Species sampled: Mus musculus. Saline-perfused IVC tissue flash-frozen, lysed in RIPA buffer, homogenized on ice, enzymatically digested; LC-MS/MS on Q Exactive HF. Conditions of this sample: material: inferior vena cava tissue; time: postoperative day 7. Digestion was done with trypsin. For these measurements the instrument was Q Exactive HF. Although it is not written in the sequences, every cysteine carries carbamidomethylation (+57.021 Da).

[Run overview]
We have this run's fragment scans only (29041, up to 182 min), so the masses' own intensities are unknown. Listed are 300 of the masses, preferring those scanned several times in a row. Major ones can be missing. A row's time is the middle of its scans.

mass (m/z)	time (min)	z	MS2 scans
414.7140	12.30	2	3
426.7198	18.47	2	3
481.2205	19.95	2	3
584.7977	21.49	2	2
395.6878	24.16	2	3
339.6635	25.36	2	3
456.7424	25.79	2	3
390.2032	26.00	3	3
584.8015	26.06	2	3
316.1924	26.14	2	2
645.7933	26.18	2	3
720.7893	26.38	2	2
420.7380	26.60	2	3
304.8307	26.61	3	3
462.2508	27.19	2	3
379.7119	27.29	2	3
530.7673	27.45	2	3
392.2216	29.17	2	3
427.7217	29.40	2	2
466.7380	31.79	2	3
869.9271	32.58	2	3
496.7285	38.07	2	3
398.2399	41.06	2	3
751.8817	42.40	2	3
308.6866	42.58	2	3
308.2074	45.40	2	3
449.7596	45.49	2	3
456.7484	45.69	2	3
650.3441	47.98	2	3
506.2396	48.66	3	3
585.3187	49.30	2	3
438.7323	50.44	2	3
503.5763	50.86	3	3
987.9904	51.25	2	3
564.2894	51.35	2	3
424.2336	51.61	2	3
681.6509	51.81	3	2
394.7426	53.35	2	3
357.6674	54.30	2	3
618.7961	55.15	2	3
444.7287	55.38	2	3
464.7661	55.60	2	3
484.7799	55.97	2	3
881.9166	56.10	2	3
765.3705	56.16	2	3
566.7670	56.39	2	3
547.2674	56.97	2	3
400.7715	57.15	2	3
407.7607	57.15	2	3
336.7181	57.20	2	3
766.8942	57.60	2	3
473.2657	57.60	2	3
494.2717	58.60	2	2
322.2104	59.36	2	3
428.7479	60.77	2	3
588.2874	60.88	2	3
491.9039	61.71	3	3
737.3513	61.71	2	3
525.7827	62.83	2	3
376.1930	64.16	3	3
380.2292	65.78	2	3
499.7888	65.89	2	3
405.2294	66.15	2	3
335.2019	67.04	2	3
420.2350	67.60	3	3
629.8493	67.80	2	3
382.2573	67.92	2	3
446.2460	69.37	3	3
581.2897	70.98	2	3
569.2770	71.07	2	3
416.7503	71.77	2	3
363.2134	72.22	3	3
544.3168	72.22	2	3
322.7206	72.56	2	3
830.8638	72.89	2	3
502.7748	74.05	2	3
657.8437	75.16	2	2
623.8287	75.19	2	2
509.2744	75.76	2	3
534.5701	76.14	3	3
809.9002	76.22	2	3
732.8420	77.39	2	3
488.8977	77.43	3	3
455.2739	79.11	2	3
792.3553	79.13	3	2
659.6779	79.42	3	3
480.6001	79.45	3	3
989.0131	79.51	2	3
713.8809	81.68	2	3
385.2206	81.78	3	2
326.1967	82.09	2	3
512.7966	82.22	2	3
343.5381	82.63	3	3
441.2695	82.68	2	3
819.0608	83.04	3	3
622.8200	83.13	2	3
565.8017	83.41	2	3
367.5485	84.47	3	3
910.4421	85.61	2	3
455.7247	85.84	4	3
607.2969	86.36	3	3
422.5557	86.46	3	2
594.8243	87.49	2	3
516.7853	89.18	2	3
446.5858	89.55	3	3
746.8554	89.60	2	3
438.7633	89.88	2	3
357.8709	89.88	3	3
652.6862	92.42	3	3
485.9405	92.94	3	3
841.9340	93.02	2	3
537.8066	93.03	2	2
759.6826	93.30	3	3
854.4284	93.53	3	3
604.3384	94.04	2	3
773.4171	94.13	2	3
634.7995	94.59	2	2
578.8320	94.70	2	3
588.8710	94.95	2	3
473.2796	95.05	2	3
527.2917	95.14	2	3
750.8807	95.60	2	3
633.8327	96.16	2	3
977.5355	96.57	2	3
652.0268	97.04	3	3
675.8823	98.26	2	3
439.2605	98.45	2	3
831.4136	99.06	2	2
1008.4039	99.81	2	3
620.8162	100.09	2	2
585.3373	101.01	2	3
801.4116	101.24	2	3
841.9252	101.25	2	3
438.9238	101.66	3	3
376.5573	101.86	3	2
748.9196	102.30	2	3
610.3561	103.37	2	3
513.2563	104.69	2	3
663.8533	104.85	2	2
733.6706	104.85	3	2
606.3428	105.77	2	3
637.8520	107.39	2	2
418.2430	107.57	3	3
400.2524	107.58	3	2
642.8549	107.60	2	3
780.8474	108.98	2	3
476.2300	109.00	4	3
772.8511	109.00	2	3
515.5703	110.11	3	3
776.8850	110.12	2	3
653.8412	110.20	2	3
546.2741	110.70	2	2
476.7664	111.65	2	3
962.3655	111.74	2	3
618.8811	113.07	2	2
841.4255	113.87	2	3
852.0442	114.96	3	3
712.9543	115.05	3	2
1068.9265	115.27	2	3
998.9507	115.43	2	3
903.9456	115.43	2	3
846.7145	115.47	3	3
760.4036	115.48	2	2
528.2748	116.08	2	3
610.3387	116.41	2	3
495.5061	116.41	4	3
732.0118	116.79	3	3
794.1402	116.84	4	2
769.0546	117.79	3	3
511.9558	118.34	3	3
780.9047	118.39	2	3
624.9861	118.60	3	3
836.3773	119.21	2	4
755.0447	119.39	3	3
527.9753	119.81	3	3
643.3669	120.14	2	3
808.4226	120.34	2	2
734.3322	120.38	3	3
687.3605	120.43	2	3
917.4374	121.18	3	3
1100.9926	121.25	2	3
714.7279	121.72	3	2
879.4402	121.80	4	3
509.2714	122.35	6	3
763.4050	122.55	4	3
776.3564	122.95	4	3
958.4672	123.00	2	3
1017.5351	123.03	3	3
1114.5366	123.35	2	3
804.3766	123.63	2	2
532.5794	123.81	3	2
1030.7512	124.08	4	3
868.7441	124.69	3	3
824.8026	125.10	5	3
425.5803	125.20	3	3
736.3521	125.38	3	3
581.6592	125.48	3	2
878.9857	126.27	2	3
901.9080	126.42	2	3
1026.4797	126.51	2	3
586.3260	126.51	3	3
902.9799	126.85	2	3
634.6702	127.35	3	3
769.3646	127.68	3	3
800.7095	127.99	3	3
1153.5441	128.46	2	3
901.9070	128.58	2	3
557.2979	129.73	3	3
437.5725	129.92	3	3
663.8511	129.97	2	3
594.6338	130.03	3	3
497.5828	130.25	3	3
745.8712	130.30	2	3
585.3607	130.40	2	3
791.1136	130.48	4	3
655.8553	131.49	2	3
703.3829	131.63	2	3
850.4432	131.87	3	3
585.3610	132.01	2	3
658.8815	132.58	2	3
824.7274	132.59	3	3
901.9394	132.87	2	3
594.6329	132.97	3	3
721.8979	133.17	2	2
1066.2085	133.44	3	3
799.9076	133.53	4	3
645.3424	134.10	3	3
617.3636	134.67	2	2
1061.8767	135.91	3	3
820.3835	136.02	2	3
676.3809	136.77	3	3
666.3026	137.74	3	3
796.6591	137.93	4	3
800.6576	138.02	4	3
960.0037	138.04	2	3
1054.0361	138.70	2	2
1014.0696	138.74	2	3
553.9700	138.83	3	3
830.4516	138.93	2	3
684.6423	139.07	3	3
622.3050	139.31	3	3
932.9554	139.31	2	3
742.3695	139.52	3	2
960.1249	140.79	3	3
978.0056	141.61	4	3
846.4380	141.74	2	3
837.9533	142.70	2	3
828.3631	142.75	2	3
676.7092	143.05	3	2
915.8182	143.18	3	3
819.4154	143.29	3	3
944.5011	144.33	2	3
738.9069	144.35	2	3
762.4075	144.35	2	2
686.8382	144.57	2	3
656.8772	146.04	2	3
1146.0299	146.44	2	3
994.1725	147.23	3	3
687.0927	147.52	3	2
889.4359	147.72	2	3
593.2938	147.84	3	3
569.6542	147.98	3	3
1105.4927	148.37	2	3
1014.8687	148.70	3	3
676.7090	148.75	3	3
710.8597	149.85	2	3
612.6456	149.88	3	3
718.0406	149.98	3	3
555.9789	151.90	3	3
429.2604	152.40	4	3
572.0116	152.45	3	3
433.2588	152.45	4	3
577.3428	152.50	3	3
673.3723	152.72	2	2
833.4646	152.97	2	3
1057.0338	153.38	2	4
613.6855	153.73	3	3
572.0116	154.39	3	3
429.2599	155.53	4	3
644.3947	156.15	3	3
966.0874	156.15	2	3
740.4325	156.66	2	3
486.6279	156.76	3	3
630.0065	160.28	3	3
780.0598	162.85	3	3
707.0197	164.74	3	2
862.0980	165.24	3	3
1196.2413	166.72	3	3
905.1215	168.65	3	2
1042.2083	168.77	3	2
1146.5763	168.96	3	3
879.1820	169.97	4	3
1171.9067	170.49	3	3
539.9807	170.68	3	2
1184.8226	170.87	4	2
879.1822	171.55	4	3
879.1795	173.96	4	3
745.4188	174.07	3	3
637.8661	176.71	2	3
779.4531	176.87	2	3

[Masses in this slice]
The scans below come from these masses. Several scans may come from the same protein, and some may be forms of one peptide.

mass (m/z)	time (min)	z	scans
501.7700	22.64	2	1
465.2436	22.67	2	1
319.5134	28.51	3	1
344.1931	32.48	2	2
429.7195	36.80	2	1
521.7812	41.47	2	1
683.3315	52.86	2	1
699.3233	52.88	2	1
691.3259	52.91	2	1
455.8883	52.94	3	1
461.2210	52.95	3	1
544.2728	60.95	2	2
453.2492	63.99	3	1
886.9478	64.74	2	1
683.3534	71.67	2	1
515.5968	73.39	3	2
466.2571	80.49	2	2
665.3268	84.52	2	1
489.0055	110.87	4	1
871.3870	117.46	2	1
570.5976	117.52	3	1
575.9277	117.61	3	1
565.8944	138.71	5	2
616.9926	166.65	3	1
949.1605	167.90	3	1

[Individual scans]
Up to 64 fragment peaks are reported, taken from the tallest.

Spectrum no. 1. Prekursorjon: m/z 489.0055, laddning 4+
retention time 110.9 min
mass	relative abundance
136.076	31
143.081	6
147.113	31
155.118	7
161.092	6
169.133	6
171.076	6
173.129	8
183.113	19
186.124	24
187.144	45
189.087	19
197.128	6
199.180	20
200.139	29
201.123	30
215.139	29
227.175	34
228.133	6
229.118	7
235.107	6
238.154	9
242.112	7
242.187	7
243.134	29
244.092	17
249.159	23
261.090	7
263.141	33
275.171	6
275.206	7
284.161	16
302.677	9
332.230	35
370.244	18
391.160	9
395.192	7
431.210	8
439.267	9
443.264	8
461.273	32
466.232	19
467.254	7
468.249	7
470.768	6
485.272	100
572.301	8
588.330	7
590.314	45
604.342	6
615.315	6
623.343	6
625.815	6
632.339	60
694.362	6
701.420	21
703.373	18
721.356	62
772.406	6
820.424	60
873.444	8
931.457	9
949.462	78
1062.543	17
Peak annotations:
ion	m/z
y1	147.113
y2	275.206
y3	332.230
y4	461.273
y5	590.314
y6	721.356
y7	820.424
y8	949.462
y9	1062.543
y11++	625.815
b2	242.187
b3	370.244
b4	485.272
b5	632.339
b6	703.373
y4-H2O	443.264
y5-H2O	572.301
y8-H2O	931.457
y8-H2O++	466.232
b4-H2O	467.254
b4-NH3	468.249
b5-NH3	615.315
b7-H2O	772.406
b8-H2O	873.444
a5	604.342
internal ST-CO	161.092
internal ST-H2O	171.076
internal GK	186.124
internal TI-CO	187.144
internal ST	189.087
internal TI-H2O	197.128
internal EV-CO	201.123
internal TI	215.139
internal EV	229.118
internal IE	243.134
internal QD	244.092
internal ME	261.090
internal QDF	391.160
internal STIE	431.210
Candidate sequences:
- KLQDFASTIEVMEEGKK [high, 99%]
From: Myosin-11 (Myh11, O08638)

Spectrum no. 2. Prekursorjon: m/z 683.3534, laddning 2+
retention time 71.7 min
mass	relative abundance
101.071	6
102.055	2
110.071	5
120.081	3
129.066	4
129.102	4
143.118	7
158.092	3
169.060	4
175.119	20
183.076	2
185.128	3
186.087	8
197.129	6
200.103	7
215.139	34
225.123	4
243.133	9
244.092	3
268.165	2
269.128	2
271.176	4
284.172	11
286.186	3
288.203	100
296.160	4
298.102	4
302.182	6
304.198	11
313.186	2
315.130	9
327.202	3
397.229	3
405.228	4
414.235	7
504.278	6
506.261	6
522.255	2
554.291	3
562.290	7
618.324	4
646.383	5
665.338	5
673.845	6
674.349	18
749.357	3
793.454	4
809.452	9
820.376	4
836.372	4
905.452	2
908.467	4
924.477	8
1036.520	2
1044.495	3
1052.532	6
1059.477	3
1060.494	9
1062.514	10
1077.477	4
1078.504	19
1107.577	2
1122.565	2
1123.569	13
Peak annotations: no ion series assigned
Candidate sequences: not identified

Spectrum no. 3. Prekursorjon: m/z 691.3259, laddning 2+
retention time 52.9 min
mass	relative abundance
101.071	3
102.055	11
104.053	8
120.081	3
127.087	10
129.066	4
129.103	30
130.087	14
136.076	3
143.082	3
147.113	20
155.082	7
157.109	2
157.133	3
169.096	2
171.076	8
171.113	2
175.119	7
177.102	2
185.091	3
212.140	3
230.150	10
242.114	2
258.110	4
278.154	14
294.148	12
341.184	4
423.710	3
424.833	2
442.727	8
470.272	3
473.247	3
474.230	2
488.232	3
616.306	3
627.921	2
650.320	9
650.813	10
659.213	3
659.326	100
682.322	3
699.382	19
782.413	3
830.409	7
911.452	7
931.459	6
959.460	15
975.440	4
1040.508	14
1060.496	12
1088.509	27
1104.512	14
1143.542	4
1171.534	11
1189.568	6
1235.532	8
Peak annotations:
ion	m/z
y1	147.113
y2	278.154
b4	470.272
b6	699.382
b7++	423.710
b8++	488.232
b9	1104.512
b10	1235.532
y1-H2O	129.103
y1-NH3	130.087
b6-H2O++	341.184
b7-CH4SO	782.413
b8-CH4SO	911.452
b9-CH4SO	1040.508
b10-CH4SO	1171.534
prec-CH4SO++	659.326
prec-H2O++	682.322
immonium Q	101.071
immonium E	102.055
immonium M	104.053
Candidate sequences:
- RALETQM(ox)EEMK [medium, 65%]
- RALETQMEEM(ox)K [very low, 35%]
From: Myosin-11 (Myh11, O08638)

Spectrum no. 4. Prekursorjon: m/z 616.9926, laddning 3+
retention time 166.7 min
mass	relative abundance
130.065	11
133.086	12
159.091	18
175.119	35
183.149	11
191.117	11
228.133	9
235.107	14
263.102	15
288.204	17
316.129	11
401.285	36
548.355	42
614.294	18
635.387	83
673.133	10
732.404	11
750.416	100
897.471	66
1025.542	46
Peak annotations:
ion	m/z
y1	175.119
y2	288.204
y3	401.285
y4	548.355
y5	635.387
y6	750.416
y7	897.471
y9	1025.542
b2	228.133
b5	614.294
y6-H2O	732.404
internal SF	235.107
internal FD	263.102
internal WE	316.129
immonium W	159.091
Candidate sequences:
- LNWEAPLGAFDSFLLR [high, 99%]
From: Tenascin XB (Tnxb, A0A5F8MPH8)

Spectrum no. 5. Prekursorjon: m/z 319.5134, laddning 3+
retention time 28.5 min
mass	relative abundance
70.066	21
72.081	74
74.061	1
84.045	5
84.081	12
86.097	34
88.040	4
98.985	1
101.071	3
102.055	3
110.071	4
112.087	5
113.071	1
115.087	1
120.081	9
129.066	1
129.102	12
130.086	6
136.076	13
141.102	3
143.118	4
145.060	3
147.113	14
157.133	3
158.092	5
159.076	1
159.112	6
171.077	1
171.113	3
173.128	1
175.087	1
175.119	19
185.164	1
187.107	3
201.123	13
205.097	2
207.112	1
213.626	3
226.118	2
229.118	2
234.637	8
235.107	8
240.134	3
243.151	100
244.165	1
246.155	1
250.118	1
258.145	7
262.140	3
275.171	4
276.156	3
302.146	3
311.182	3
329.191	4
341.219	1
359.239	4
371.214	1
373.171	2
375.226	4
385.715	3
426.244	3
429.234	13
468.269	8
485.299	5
Peak annotations:
ion	m/z
y1	175.119
y4	485.299
y4++	243.151
y7++	385.715
y8++	429.234
b2	187.107
y1-NH3	158.092
y3-NH3	371.214
y4-NH3	468.269
y4-NH3++	234.637
b3-H2O	226.118
a2	159.112
internal GL-CO	143.118
internal SG	145.060
internal GL	171.113
internal LD-CO	201.123
internal LD	229.118
internal SGL-H2O	240.134
internal SGL	258.145
internal PGR	311.182
internal SGLD	373.171
immonium P	70.066
immonium V	72.081
immonium L/I	86.097
immonium D	88.040
immonium R-NH3	112.087
Candidate sequences:
- VSGLDPGRR [medium, 80%]
From: Tenascin XB (Tnxb, A0A5F8MPH8), if the peptide is right

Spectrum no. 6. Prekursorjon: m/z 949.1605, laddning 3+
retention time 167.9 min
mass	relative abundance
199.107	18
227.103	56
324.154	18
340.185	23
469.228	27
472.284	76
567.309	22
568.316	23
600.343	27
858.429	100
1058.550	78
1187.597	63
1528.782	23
Peak annotations:
ion	m/z
y4	472.284
y5	600.343
y7	858.429
y9	1058.550
y10	1187.597
b14-NH3	1528.782
internal PE-CO	199.107
internal PE	227.103
internal PEL	340.185
internal PELE	469.228
Candidate sequences:
- AGIYEILNQLGFPELESIEEQPLSR [low, 60%]
From: Paladin (Pald1, P70261), if the peptide is right

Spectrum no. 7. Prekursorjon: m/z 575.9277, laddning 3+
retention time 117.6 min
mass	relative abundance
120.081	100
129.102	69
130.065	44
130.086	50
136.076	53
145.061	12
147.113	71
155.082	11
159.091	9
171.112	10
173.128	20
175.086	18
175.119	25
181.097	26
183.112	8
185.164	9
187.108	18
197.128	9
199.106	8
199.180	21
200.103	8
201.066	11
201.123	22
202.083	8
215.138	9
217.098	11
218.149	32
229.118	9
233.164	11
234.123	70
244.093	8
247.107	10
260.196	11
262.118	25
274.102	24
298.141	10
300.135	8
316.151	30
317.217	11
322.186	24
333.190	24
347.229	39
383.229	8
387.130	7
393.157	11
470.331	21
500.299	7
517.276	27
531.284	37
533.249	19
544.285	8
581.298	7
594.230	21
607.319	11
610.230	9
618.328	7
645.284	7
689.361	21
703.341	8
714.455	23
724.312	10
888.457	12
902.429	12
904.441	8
Peak annotations:
ion	m/z
y1	147.113
y2	218.149
y3	317.217
y5	618.328
y6	689.361
y8	888.457
b2	262.118
b3	393.157
b5	594.230
y1-H2O	129.102
y1-NH3	130.086
y2-NH3	201.123
a2	234.123
immonium F	120.081
immonium W	159.091
Candidate sequences:
- NFMNSPM(ox)AQADWVAK [fairly high, 95%]
- NFM(ox)NSPMAQADWVAK [very low, 5%]
From: Myosin-11 (Myh11, O08638)

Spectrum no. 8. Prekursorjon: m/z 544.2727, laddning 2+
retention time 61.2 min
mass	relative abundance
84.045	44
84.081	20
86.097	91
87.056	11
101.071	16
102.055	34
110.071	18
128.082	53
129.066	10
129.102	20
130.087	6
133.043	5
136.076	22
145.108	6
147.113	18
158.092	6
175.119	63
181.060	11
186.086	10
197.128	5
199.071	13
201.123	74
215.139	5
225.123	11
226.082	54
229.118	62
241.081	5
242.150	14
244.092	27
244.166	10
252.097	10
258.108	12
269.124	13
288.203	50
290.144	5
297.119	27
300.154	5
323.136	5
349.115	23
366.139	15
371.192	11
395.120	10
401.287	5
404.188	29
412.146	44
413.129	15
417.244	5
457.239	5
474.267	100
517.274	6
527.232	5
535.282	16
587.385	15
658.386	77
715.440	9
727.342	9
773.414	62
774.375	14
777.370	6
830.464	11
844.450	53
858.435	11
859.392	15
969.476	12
Peak annotations:
ion	m/z
y1	175.119
y2	288.203
y3	417.244
y4	474.267
y6	658.386
y7	773.414
y8	844.450
b2	244.092
y1-NH3	158.092
y4-NH3	457.239
b2-H2O	226.082
b3-H2O	297.119
b4-H2O	412.146
b4-NH3	413.129
a1	102.055
internal AG-CO	101.071
internal AG	129.066
internal NA	186.086
internal DL-CO	201.123
internal DL	229.118
internal LAG	242.150
internal AGE	258.108
internal ADL	300.154
internal ADLA	371.192
immonium E-H2O	84.045
immonium L/I	86.097
immonium N	87.056
Candidate sequences:
- ENADLAGELR [high, 99%]
From: Myosin-11 (Myh11, O08638)

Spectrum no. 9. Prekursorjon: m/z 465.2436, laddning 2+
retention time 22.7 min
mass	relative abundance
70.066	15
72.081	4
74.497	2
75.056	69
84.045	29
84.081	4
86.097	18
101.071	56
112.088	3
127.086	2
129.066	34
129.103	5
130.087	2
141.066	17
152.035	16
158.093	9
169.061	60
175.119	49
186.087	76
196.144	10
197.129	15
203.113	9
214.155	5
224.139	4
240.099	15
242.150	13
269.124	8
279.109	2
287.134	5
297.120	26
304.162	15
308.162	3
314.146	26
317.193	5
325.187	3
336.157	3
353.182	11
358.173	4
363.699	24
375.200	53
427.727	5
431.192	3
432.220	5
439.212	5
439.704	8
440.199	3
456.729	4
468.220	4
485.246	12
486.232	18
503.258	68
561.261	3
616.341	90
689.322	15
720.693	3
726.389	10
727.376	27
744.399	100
Peak annotations:
ion	m/z
y1	175.119
y2	304.162
y3	375.200
y4	503.258
y5	616.341
y6	744.399
b2	186.087
b3	314.146
y2-NH3	287.134
y3-NH3	358.173
y4-H2O	485.246
y4-NH3	486.232
y6-H2O	726.389
y6-NH3	727.376
y6-H2O++	363.699
y7-H2O++	427.727
b2-NH3	169.061
b3-NH3	297.120
a2	158.093
prec-NH3++	456.729
immonium E-H2O	84.045
immonium L/I	86.097
immonium Q	101.071
immonium R-NH3	112.088
Candidate sequences:
- GQQLQAER [high, 99%]
From: a variant or close relative of Myosin-11 (Myh11, O08638)
Probably mixed in: QLQEDAAR, 2+, precursor 465.74. Ions: b2 242.150, y3 317.193, y4 432.220, y5 561.261, y6 689.322

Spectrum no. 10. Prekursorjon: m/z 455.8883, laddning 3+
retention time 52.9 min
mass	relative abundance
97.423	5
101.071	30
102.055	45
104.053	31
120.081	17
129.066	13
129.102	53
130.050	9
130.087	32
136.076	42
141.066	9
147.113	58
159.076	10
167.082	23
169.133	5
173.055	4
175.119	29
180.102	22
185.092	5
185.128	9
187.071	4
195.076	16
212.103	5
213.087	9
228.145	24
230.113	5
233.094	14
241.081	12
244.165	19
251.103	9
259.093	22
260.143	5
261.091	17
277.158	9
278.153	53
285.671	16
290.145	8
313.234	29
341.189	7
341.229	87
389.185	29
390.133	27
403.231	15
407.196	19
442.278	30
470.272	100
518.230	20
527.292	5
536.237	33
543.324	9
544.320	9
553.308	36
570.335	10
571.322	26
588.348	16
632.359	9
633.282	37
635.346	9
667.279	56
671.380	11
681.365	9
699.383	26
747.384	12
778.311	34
Peak annotations:
ion	m/z
y1	147.113
y2	278.153
y3	407.196
y4	536.237
y5	667.279
b2	228.145
b3	341.229
b4	470.272
b5	571.322
b6	699.383
y1-H2O	129.102
y1-NH3	130.087
y2-H2O	260.143
y3-H2O	389.185
y4-H2O	518.230
y6-NH3	778.311
b5-H2O	553.308
b5-H2O++	277.158
b6-H2O	681.365
b6-H2O++	341.189
a3	313.234
a4	442.278
a5	543.324
a6	671.380
internal AL	185.128
internal TQ-H2O	212.103
internal TQ	230.113
internal ME-CO	233.094
internal EE-H2O	241.081
internal EE	259.093
internal ME	261.091
internal MEE	390.133
immonium Q	101.071
immonium E	102.055
immonium M	104.053
Candidate sequences:
- RALETQMEEMK [high, 99%]
From: Myosin-11 (Myh11, O08638)

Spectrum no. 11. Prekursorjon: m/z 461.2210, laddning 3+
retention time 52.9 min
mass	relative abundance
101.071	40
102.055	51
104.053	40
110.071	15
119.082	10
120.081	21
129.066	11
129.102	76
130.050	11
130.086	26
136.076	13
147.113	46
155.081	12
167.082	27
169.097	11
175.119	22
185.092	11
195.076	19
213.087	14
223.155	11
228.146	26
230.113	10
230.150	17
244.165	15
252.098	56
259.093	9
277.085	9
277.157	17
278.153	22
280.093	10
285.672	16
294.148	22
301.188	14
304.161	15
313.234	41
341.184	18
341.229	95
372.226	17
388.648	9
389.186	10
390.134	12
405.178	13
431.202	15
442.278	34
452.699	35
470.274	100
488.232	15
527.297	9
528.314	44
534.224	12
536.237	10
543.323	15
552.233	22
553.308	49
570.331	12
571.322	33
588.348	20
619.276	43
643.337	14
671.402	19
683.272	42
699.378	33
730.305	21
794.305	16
Relative to scan 10, this peptide measures about 16.00 Da heavier. Shared peaks include that scan's b2, b3, b4, b5, b6 and y1. Moved by the same mass: that scan's y2 to 294.148, y4 to 552.233, y5 to 683.272.
Peak annotations:
ion	m/z
y1	147.113
y2	294.148
y4	552.233
y5	683.272
b2	228.146
b3	341.229
b4	470.274
b5	571.322
b6	699.378
y1-H2O	129.102
y1-NH3	130.086
y2-CH4SO	230.150
y3-H2O	405.178
y4-CH4SO	488.232
y4-H2O	534.224
y5-CH4SO	619.276
y6-NH3	794.305
b5-H2O	553.308
b5-H2O++	277.157
b6-H2O++	341.184
b9-NH3++	536.237
a3	313.234
a4	442.278
a5	543.323
internal TQ	230.113
internal EE	259.093
internal EM(ox)	277.085
internal MEE	390.134
immonium Q	101.071
immonium E	102.055
immonium M	104.053
Candidate sequences:
- RALETQMEEM(ox)K [fairly high, 90%]
- RALETQM(ox)EEMK [very low, 10%]
From: Myosin-11 (Myh11, O08638)

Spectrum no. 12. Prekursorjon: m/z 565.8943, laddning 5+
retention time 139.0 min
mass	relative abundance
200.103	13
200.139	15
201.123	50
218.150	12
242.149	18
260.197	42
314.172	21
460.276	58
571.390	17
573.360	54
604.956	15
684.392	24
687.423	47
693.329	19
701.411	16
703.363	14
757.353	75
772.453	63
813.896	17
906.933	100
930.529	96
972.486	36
Peak annotations:
ion	m/z
y2	260.197
y4	460.276
y5	573.360
y6	701.411
y7	772.453
b9	972.486
b12++	693.329
b13++	757.353
b14++	813.896
b16++	906.933
b16+++	604.956
y6-NH3	684.392
internal QA	200.103
internal QI	242.149
internal IAE	314.172
Candidate sequences:
- RKLEGDASDFHEQIADLQAQIAELK [fairly high, 90%]
From: Myosin-11 (Myh11, O08638)

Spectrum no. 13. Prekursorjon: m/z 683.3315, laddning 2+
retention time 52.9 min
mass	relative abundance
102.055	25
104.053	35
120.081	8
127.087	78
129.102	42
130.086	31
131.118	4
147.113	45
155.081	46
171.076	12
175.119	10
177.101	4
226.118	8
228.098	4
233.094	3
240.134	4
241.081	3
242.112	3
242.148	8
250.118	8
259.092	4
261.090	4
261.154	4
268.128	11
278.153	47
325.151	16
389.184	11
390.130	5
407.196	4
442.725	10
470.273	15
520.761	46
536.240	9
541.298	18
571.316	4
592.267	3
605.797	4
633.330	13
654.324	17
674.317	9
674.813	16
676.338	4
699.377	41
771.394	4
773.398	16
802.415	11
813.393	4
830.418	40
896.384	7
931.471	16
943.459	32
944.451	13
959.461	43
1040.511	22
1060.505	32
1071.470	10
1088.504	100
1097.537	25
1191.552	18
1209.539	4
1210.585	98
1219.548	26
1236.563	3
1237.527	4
Same neutral mass as scan 10, at another charge and at about the same time. The peaks in common include that scan's b4, b5, b6, y1, y2, y3 and y4.
Peak annotations:
ion	m/z
y1	147.113
y2	278.153
y3	407.196
y4	536.240
y7	896.384
y10	1209.539
b4	470.273
b5	571.316
b6	699.377
b7	830.418
b8	959.461
b9	1088.504
b10	1219.548
y1-H2O	129.102
y1-NH3	130.086
y3-H2O	389.184
b7-NH3	813.393
b9-NH3	1071.470
a8	931.471
a9	1060.505
a10	1191.552
prec-H2O++	674.317
prec-NH3++	674.813
internal ME-CO	233.094
internal EE-H2O	241.081
internal EE	259.092
internal ME	261.090
internal MEE	390.130
immonium E	102.055
immonium M	104.053
Candidate sequences:
- RALETQMEEMK [high, 99%]
From: Myosin-11 (Myh11, O08638)

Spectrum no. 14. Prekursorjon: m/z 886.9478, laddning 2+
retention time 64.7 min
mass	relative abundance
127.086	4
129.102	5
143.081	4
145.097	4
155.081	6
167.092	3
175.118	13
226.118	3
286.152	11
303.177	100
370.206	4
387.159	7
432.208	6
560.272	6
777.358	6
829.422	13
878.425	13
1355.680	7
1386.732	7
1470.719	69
Peak annotations:
ion	m/z
y1	175.118
y2	303.177
y5	560.272
y13	1386.732
y15++	829.422
b3	387.159
b13	1355.680
b14	1470.719
y2-NH3	286.152
prec-NH3++	878.425
internal AA	143.081
internal QLQ	370.206
Candidate sequences:
- DRDGQLQTVSLAADQR [fairly high, 90%]
From: Tenascin XB (Tnxb, A0A5F8MPH8)

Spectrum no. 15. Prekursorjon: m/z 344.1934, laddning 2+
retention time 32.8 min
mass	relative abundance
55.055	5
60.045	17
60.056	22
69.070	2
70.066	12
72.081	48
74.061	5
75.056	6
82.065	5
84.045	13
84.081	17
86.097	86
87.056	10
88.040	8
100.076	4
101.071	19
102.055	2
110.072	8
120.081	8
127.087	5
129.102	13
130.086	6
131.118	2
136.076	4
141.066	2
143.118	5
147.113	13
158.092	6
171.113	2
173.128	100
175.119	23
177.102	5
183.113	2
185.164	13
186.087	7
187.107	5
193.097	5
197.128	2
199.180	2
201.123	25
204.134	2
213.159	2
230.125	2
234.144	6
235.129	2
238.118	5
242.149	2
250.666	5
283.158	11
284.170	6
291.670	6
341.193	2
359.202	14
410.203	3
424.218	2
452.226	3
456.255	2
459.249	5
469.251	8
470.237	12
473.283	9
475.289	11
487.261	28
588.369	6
Peak annotations: no ion series assigned
Candidate sequences: unassigned

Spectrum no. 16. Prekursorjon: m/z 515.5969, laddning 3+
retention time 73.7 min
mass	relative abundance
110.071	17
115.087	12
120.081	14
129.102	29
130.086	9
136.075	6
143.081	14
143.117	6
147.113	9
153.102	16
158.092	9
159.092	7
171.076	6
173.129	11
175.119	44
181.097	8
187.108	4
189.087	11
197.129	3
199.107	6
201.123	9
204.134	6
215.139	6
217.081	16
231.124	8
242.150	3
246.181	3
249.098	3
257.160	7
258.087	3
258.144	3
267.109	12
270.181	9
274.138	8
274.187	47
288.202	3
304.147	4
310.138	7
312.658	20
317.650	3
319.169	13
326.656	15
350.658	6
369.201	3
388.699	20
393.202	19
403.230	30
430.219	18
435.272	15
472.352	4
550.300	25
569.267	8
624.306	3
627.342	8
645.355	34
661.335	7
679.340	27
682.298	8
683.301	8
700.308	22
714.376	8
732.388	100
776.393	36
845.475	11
Peak annotations:
ion	m/z
y1	175.119
y2	274.187
y3	403.230
y5	645.355
y6	732.388
y7	845.475
b5	569.267
b6	700.308
b6++	350.658
y1-NH3	158.092
y2-NH3	257.160
y5-H2O	627.342
y6-H2O	714.376
b2-NH3	199.107
b6-H2O	682.298
internal IS-CO	173.129
internal ES-CO	189.087
internal IS	201.123
internal ES	217.081
internal HE-H2O	249.098
internal HE	267.109
immonium H	110.071
Candidate sequences:
- SKHESMISELEVR [fairly high, 95%]
From: Myosin-11 (Myh11, O08638)

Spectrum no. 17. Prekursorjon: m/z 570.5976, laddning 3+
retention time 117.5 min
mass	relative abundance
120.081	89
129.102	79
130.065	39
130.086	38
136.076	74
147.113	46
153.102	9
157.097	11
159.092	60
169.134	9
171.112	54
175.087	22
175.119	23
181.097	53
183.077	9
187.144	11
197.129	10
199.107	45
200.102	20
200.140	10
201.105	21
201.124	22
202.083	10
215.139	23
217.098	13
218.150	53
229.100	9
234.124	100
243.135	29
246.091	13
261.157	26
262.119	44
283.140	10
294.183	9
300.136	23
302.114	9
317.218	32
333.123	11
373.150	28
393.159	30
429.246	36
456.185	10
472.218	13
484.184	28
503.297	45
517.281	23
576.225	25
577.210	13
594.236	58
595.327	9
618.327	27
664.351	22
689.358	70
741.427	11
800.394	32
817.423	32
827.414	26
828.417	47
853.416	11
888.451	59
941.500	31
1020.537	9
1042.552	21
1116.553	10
Relative to scan 7, this peptide measures about 15.99 Da lighter. The peaks in common include scan 7's b3, b5, y1, y2, y3, y5, y6 and y8.
Peak annotations:
ion	m/z
y1	147.113
y2	218.150
y3	317.218
y4	503.297
y5	618.327
y6	689.358
y7	817.423
y8	888.451
y10	1116.553
b2	262.119
b3	393.159
b5	594.236
y1-H2O	129.102
y1-NH3	130.086
y2-H2O	200.140
y2-NH3	201.124
y7-NH3	800.394
b5-H2O	576.225
b5-NH3	577.210
a2	234.124
internal VA	171.112
internal AQ	200.102
internal PM-CO	201.105
internal NS	202.083
internal PM	229.100
internal MN	246.091
internal PMA	300.136
internal DW	302.114
internal MNS	333.123
internal ADW	373.150
internal ADWV	472.218
immonium F	120.081
immonium W	159.092
Candidate sequences:
- NFMNSPMAQADWVAK [high, 99%]
From: Myosin-11 (Myh11, O08638)

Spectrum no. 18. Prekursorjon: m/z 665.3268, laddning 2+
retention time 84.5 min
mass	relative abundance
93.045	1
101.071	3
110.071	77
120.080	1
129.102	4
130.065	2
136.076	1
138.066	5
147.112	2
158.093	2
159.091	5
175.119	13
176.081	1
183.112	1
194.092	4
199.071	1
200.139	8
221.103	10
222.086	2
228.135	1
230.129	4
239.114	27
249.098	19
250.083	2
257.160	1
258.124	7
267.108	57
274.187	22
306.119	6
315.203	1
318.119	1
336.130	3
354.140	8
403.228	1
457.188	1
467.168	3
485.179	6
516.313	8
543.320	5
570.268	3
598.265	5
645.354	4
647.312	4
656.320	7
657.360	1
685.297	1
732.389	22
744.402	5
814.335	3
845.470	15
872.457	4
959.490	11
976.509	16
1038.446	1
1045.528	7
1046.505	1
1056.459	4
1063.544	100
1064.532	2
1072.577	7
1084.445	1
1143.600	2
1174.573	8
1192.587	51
Against scan 16, this peptide measures about 215.13 Da lighter. Shared peaks include scan 16's y1, y2, y3, y5, y6 and y7. Shifted by that mass: that scan's b5 to 354.140 (b3 here), b6 to 485.179 (b4 here).
Peak annotations:
ion	m/z
y1	175.119
y2	274.187
y3	403.228
y4	516.313
y5	645.354
y6	732.389
y7	845.470
y8	976.509
y9	1063.544
y10	1192.587
b2	267.108
b3	354.140
b4	485.179
b5	598.265
b6	685.297
b7	814.335
b9	1056.459
y1-NH3	158.093
y2-NH3	257.160
y8-NH3	959.490
y9-H2O	1045.528
y10-H2O	1174.573
b2-H2O	249.098
b3-H2O	336.130
b4-H2O	467.168
b9-H2O	1038.446
a2	239.114
a4	457.188
a5	570.268
prec-H2O++	656.320
immonium H	110.071
Candidate sequences:
- HESMISELEVR [high, 99%]
From: Myosin-11 (Myh11, O08638)

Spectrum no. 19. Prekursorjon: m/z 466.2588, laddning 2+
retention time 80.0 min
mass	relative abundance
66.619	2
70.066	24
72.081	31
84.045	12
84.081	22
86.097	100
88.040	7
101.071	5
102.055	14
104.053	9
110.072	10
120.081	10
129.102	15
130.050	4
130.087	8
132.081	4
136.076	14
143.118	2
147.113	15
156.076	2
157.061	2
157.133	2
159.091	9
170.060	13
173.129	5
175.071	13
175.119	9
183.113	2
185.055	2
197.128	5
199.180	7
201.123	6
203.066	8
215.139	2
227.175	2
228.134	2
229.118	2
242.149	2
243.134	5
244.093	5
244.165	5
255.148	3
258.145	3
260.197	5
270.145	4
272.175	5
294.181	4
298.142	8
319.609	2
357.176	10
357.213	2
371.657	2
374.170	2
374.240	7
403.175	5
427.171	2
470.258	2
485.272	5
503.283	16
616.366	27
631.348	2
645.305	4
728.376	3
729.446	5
Peak annotations:
ion	m/z
y1	147.113
y2	260.197
y3	374.240
y4	503.283
y5	616.366
y6	729.446
b2	203.066
y1-H2O	129.102
y1-NH3	130.087
y3-NH3	357.213
y4-H2O	485.272
b2-H2O	185.055
b3-H2O	298.142
a1	88.040
a2	175.071
internal SL-CO	173.129
internal SL-H2O	183.113
internal LI-CO	199.180
internal SL	201.123
internal IE-CO	215.139
internal LI	227.175
internal NL	228.134
internal IE	243.134
internal EN	244.093
internal IEN	357.176
internal LIEN	470.258
immonium E-H2O	84.045
immonium K-NH3	84.081
immonium L/I	86.097
immonium E	102.055
Candidate sequences:
- DSLIENLK [fairly high, 95%]
From: General vesicular transport factor p115 (Uso1, Q9Z1Z0)

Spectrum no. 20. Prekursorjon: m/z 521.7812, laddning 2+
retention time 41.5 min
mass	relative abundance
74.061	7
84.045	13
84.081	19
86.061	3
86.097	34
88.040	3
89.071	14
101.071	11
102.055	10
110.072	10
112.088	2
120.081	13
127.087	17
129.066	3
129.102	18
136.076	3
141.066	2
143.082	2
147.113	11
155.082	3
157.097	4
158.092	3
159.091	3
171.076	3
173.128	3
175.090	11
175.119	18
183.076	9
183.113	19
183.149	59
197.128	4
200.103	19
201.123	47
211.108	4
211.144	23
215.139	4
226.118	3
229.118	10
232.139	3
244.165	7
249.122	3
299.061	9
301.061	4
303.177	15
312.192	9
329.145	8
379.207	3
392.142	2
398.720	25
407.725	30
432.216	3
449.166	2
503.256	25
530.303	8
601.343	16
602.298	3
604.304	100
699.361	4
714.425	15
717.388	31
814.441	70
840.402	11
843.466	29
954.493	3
Peak annotations:
ion	m/z
y1	175.119
y2	303.177
y3	432.216
y4	503.256
y5	604.304
y6	717.388
y7	814.441
y7++	407.725
b2	229.118
y1-NH3	158.092
y7-H2O++	398.720
b2-H2O	211.108
a1	102.055
a2	201.123
internal PL-CO	183.149
internal VP	197.128
internal PL	211.144
internal LT	215.139
internal PLT	312.192
internal AEQ	329.145
immonium T	74.061
immonium E-H2O	84.045
immonium L/I	86.097
immonium Q	101.071
immonium R-NH3	112.088
Candidate sequences:
- EVPLTAEQR [high, 99%]
From: Tenascin XB (Tnxb, A0A5F8MPH8)

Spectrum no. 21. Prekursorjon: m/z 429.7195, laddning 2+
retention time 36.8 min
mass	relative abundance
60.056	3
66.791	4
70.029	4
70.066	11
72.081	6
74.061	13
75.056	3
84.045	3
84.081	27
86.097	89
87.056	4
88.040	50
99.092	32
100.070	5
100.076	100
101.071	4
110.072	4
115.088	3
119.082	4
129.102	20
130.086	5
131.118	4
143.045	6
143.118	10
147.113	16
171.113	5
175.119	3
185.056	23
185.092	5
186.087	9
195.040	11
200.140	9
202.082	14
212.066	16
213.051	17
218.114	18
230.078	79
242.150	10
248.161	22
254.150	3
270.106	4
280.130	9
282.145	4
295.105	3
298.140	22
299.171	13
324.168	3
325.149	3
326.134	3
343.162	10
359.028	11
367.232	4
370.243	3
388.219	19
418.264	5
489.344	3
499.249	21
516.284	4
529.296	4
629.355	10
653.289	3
Peak annotations:
ion	m/z
y1	147.113
y4	388.219
y5	516.284
y6	629.355
b2	230.078
b3	343.162
y1-H2O	129.102
y1-NH3	130.086
y5-NH3	499.249
b2-H2O	212.066
b2-NH3	213.051
b3-H2O	325.149
b3-NH3	326.134
a1	87.056
a2	202.082
immonium P	70.066
immonium Q-NH3	84.045
immonium K-NH3	84.081
immonium L/I	86.097
immonium D	88.040
immonium Q	101.071
Candidate sequences:
- NDLQPGSK [low, 60%]
From: Gamma-secretase-activating protein (Gsap, Q3TCV3), if the peptide is right

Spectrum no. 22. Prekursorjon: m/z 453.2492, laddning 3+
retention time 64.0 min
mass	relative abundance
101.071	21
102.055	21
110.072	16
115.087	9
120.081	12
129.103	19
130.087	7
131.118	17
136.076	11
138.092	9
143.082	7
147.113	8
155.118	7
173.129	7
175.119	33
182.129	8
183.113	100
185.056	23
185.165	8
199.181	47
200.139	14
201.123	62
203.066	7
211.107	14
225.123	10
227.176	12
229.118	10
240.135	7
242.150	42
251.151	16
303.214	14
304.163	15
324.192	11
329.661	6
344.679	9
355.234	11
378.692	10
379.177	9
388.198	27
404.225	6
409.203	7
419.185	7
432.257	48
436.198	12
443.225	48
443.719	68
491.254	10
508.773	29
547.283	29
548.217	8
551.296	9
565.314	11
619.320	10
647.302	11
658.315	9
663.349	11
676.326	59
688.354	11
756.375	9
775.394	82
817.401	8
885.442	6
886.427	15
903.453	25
Peak annotations:
ion	m/z
y1	147.113
y2	303.214
y3	432.257
y4	547.283
y5	676.326
y6	775.394
y6++	388.198
y7	903.453
y8++	508.773
y9++	565.314
b2	229.118
y1-H2O	129.103
y1-NH3	130.087
y5-H2O	658.315
y5-H2O++	329.661
y7-H2O	885.442
y7-NH3	886.427
y7-H2O++	443.225
y7-NH3++	443.719
b2-H2O	211.107
b3-H2O	324.192
a1	102.055
a2	201.123
internal LL-CO	199.181
internal LL	227.176
internal LQ	242.150
internal LLQ	355.234
immonium Q	101.071
Candidate sequences:
- EVLLQVEDERK [high, 99%]
From: Myosin-11 (Myh11, O08638)

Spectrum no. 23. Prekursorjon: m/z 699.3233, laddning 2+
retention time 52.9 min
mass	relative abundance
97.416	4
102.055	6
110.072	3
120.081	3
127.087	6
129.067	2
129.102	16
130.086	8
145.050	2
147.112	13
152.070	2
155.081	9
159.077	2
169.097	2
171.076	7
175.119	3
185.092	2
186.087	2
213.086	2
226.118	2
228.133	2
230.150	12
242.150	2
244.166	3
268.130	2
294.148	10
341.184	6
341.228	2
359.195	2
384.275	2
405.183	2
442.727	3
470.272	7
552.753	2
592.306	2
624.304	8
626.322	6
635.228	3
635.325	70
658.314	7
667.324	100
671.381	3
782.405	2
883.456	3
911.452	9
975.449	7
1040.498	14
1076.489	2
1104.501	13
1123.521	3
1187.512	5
Against scan 11, the neutral mass is about 15.99 Da heavier. Recurring here: scan 11's b3, b4, y1 and y2.
Peak annotations:
ion	m/z
y1	147.112
y2	294.148
b3	341.228
b4	470.272
b8	975.449
b9	1104.501
b9++	552.753
y1-H2O	129.102
y1-NH3	130.086
y2-CH4SO	230.150
y3-CH4SO	359.195
y3-H2O	405.183
b6-H2O++	341.184
b8-CH4SO	911.452
b9-CH4SO	1040.498
prec-CH4SO++	667.324
immonium E	102.055
Candidate sequences:
- RALETQM(ox)EEM(ox)K [high, 99%]
From: Myosin-11 (Myh11, O08638)

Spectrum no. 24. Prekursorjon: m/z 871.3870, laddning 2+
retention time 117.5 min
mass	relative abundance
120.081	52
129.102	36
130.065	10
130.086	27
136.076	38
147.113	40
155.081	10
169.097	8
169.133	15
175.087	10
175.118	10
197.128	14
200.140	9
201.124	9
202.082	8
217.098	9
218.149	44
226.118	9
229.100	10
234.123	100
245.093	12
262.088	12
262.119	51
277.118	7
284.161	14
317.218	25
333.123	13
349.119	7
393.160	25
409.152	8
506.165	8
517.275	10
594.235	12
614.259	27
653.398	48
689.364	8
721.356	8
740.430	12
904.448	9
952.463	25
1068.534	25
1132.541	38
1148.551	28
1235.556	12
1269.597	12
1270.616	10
Relative to scan 7, the neutral mass is about 16.00 Da heavier. Recurring here: scan 7's b2, y1, y2, y3 and y6. Moved by the same mass: that scan's b3 to 409.152.
Peak annotations:
ion	m/z
y1	147.113
y2	218.149
y3	317.218
y6	689.364
y10	1132.541
b2	262.119
b3	409.152
y1-H2O	129.102
y1-NH3	130.086
y2-H2O	200.140
y2-NH3	201.124
b2-NH3	245.093
b4-NH3	506.165
a2	234.123
internal NS	202.082
internal M(ox)N	262.088
internal M(ox)NS	349.119
immonium F	120.081
Candidate sequences:
- NFM(ox)NSPM(ox)AQADWVAK [fairly high, 95%]
From: Myosin-11 (Myh11, O08638)

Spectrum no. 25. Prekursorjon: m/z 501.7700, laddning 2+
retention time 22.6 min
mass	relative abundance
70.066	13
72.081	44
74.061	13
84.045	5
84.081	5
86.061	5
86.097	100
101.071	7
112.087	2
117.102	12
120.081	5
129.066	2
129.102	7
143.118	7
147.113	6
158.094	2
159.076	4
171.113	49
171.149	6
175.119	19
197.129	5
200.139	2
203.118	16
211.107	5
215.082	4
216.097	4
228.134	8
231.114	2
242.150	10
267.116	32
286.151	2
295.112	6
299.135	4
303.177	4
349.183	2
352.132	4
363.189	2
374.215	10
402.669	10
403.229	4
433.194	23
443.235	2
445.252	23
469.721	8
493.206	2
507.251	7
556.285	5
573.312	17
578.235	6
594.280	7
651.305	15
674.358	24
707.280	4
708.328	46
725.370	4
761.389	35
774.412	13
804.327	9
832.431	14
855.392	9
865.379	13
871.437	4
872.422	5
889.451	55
Peak annotations:
ion	m/z
y1	175.119
y2	303.177
y3	374.215
y4	445.252
y5	573.312
y6	674.358
y7	761.389
y8	832.431
y9	889.451
b2	171.113
b3	242.150
y1-NH3	158.094
y2-NH3	286.151
y5-NH3	556.285
y9-H2O	871.437
y9-NH3	872.422
a2	143.118
internal GA	129.066
internal AS	159.076
internal GAS	216.097
immonium T	74.061
immonium Q-NH3	84.045
immonium L/I	86.097
immonium Q	101.071
immonium R-NH3	112.087
Candidate sequences:
- IGASTQAAQR [high, 99%]
From: Carboxylesterase 1D (Ces1d, Q8VCT4)
Probably mixed in: M(ox)FGGSGTSSR, 2+, precursor 501.72. Ions: b2 295.112, y3 349.183, b3 352.132, y5 507.251, y7 651.305, y8 708.328, y9 855.392

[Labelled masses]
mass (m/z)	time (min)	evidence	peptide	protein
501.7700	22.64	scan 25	IGASTQAAQR	Ces1d
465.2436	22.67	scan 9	GQQLQAER	a variant or close relative of Myh11
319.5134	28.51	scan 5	VSGLDPGRR (uncertain)	Tnxb, if the peptide is right
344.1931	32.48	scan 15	unlabelled	-
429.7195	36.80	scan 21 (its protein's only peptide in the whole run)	NDLQPGSK (uncertain)	Gsap, if the peptide is right (rests on one peptide)
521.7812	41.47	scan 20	EVPLTAEQR	Tnxb
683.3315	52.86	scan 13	RALETQMEEMK	Myh11
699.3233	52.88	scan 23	RALETQM(ox)EEM(ox)K	Myh11
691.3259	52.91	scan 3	RALETQM(ox)EEMK (site uncertain)	Myh11
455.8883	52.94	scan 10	RALETQMEEMK	Myh11
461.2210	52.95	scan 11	RALETQMEEM(ox)K (site uncertain)	Myh11
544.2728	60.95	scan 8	ENADLAGELR	Myh11
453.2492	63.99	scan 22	EVLLQVEDERK	Myh11
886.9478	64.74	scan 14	DRDGQLQTVSLAADQR	Tnxb
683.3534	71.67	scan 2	unlabelled	-
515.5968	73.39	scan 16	SKHESMISELEVR	Myh11
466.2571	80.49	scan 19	DSLIENLK	Uso1
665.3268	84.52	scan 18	HESMISELEVR	Myh11
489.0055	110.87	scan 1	KLQDFASTIEVMEEGKK	Myh11
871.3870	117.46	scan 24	NFM(ox)NSPM(ox)AQADWVAK	Myh11
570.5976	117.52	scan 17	NFMNSPMAQADWVAK	Myh11
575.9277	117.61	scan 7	NFMNSPM(ox)AQADWVAK (site uncertain)	Myh11
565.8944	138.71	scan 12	RKLEGDASDFHEQIADLQAQIAELK	Myh11
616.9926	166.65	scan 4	LNWEAPLGAFDSFLLR	Tnxb
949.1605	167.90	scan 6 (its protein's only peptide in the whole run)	AGIYEILNQLGFPELESIEEQPLSR (uncertain)	Pald1, if the peptide is right (rests on one peptide)

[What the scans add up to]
- Scans 1, 3, 7, 8, 9, 10, 11, 12, 13, 16, 17, 18, 22, 23 and 24: 9 peptides of Myosin-11 (Myh11, O08638) or of its close relatives.
- Scans 4, 14 and 20: 3 peptides of Tenascin XB (Tnxb, A0A5F8MPH8). These scans cover residues 1843-1851, 3601-3616 and 3785-3800 of its 4356 residues. Scan 5 may belong here too.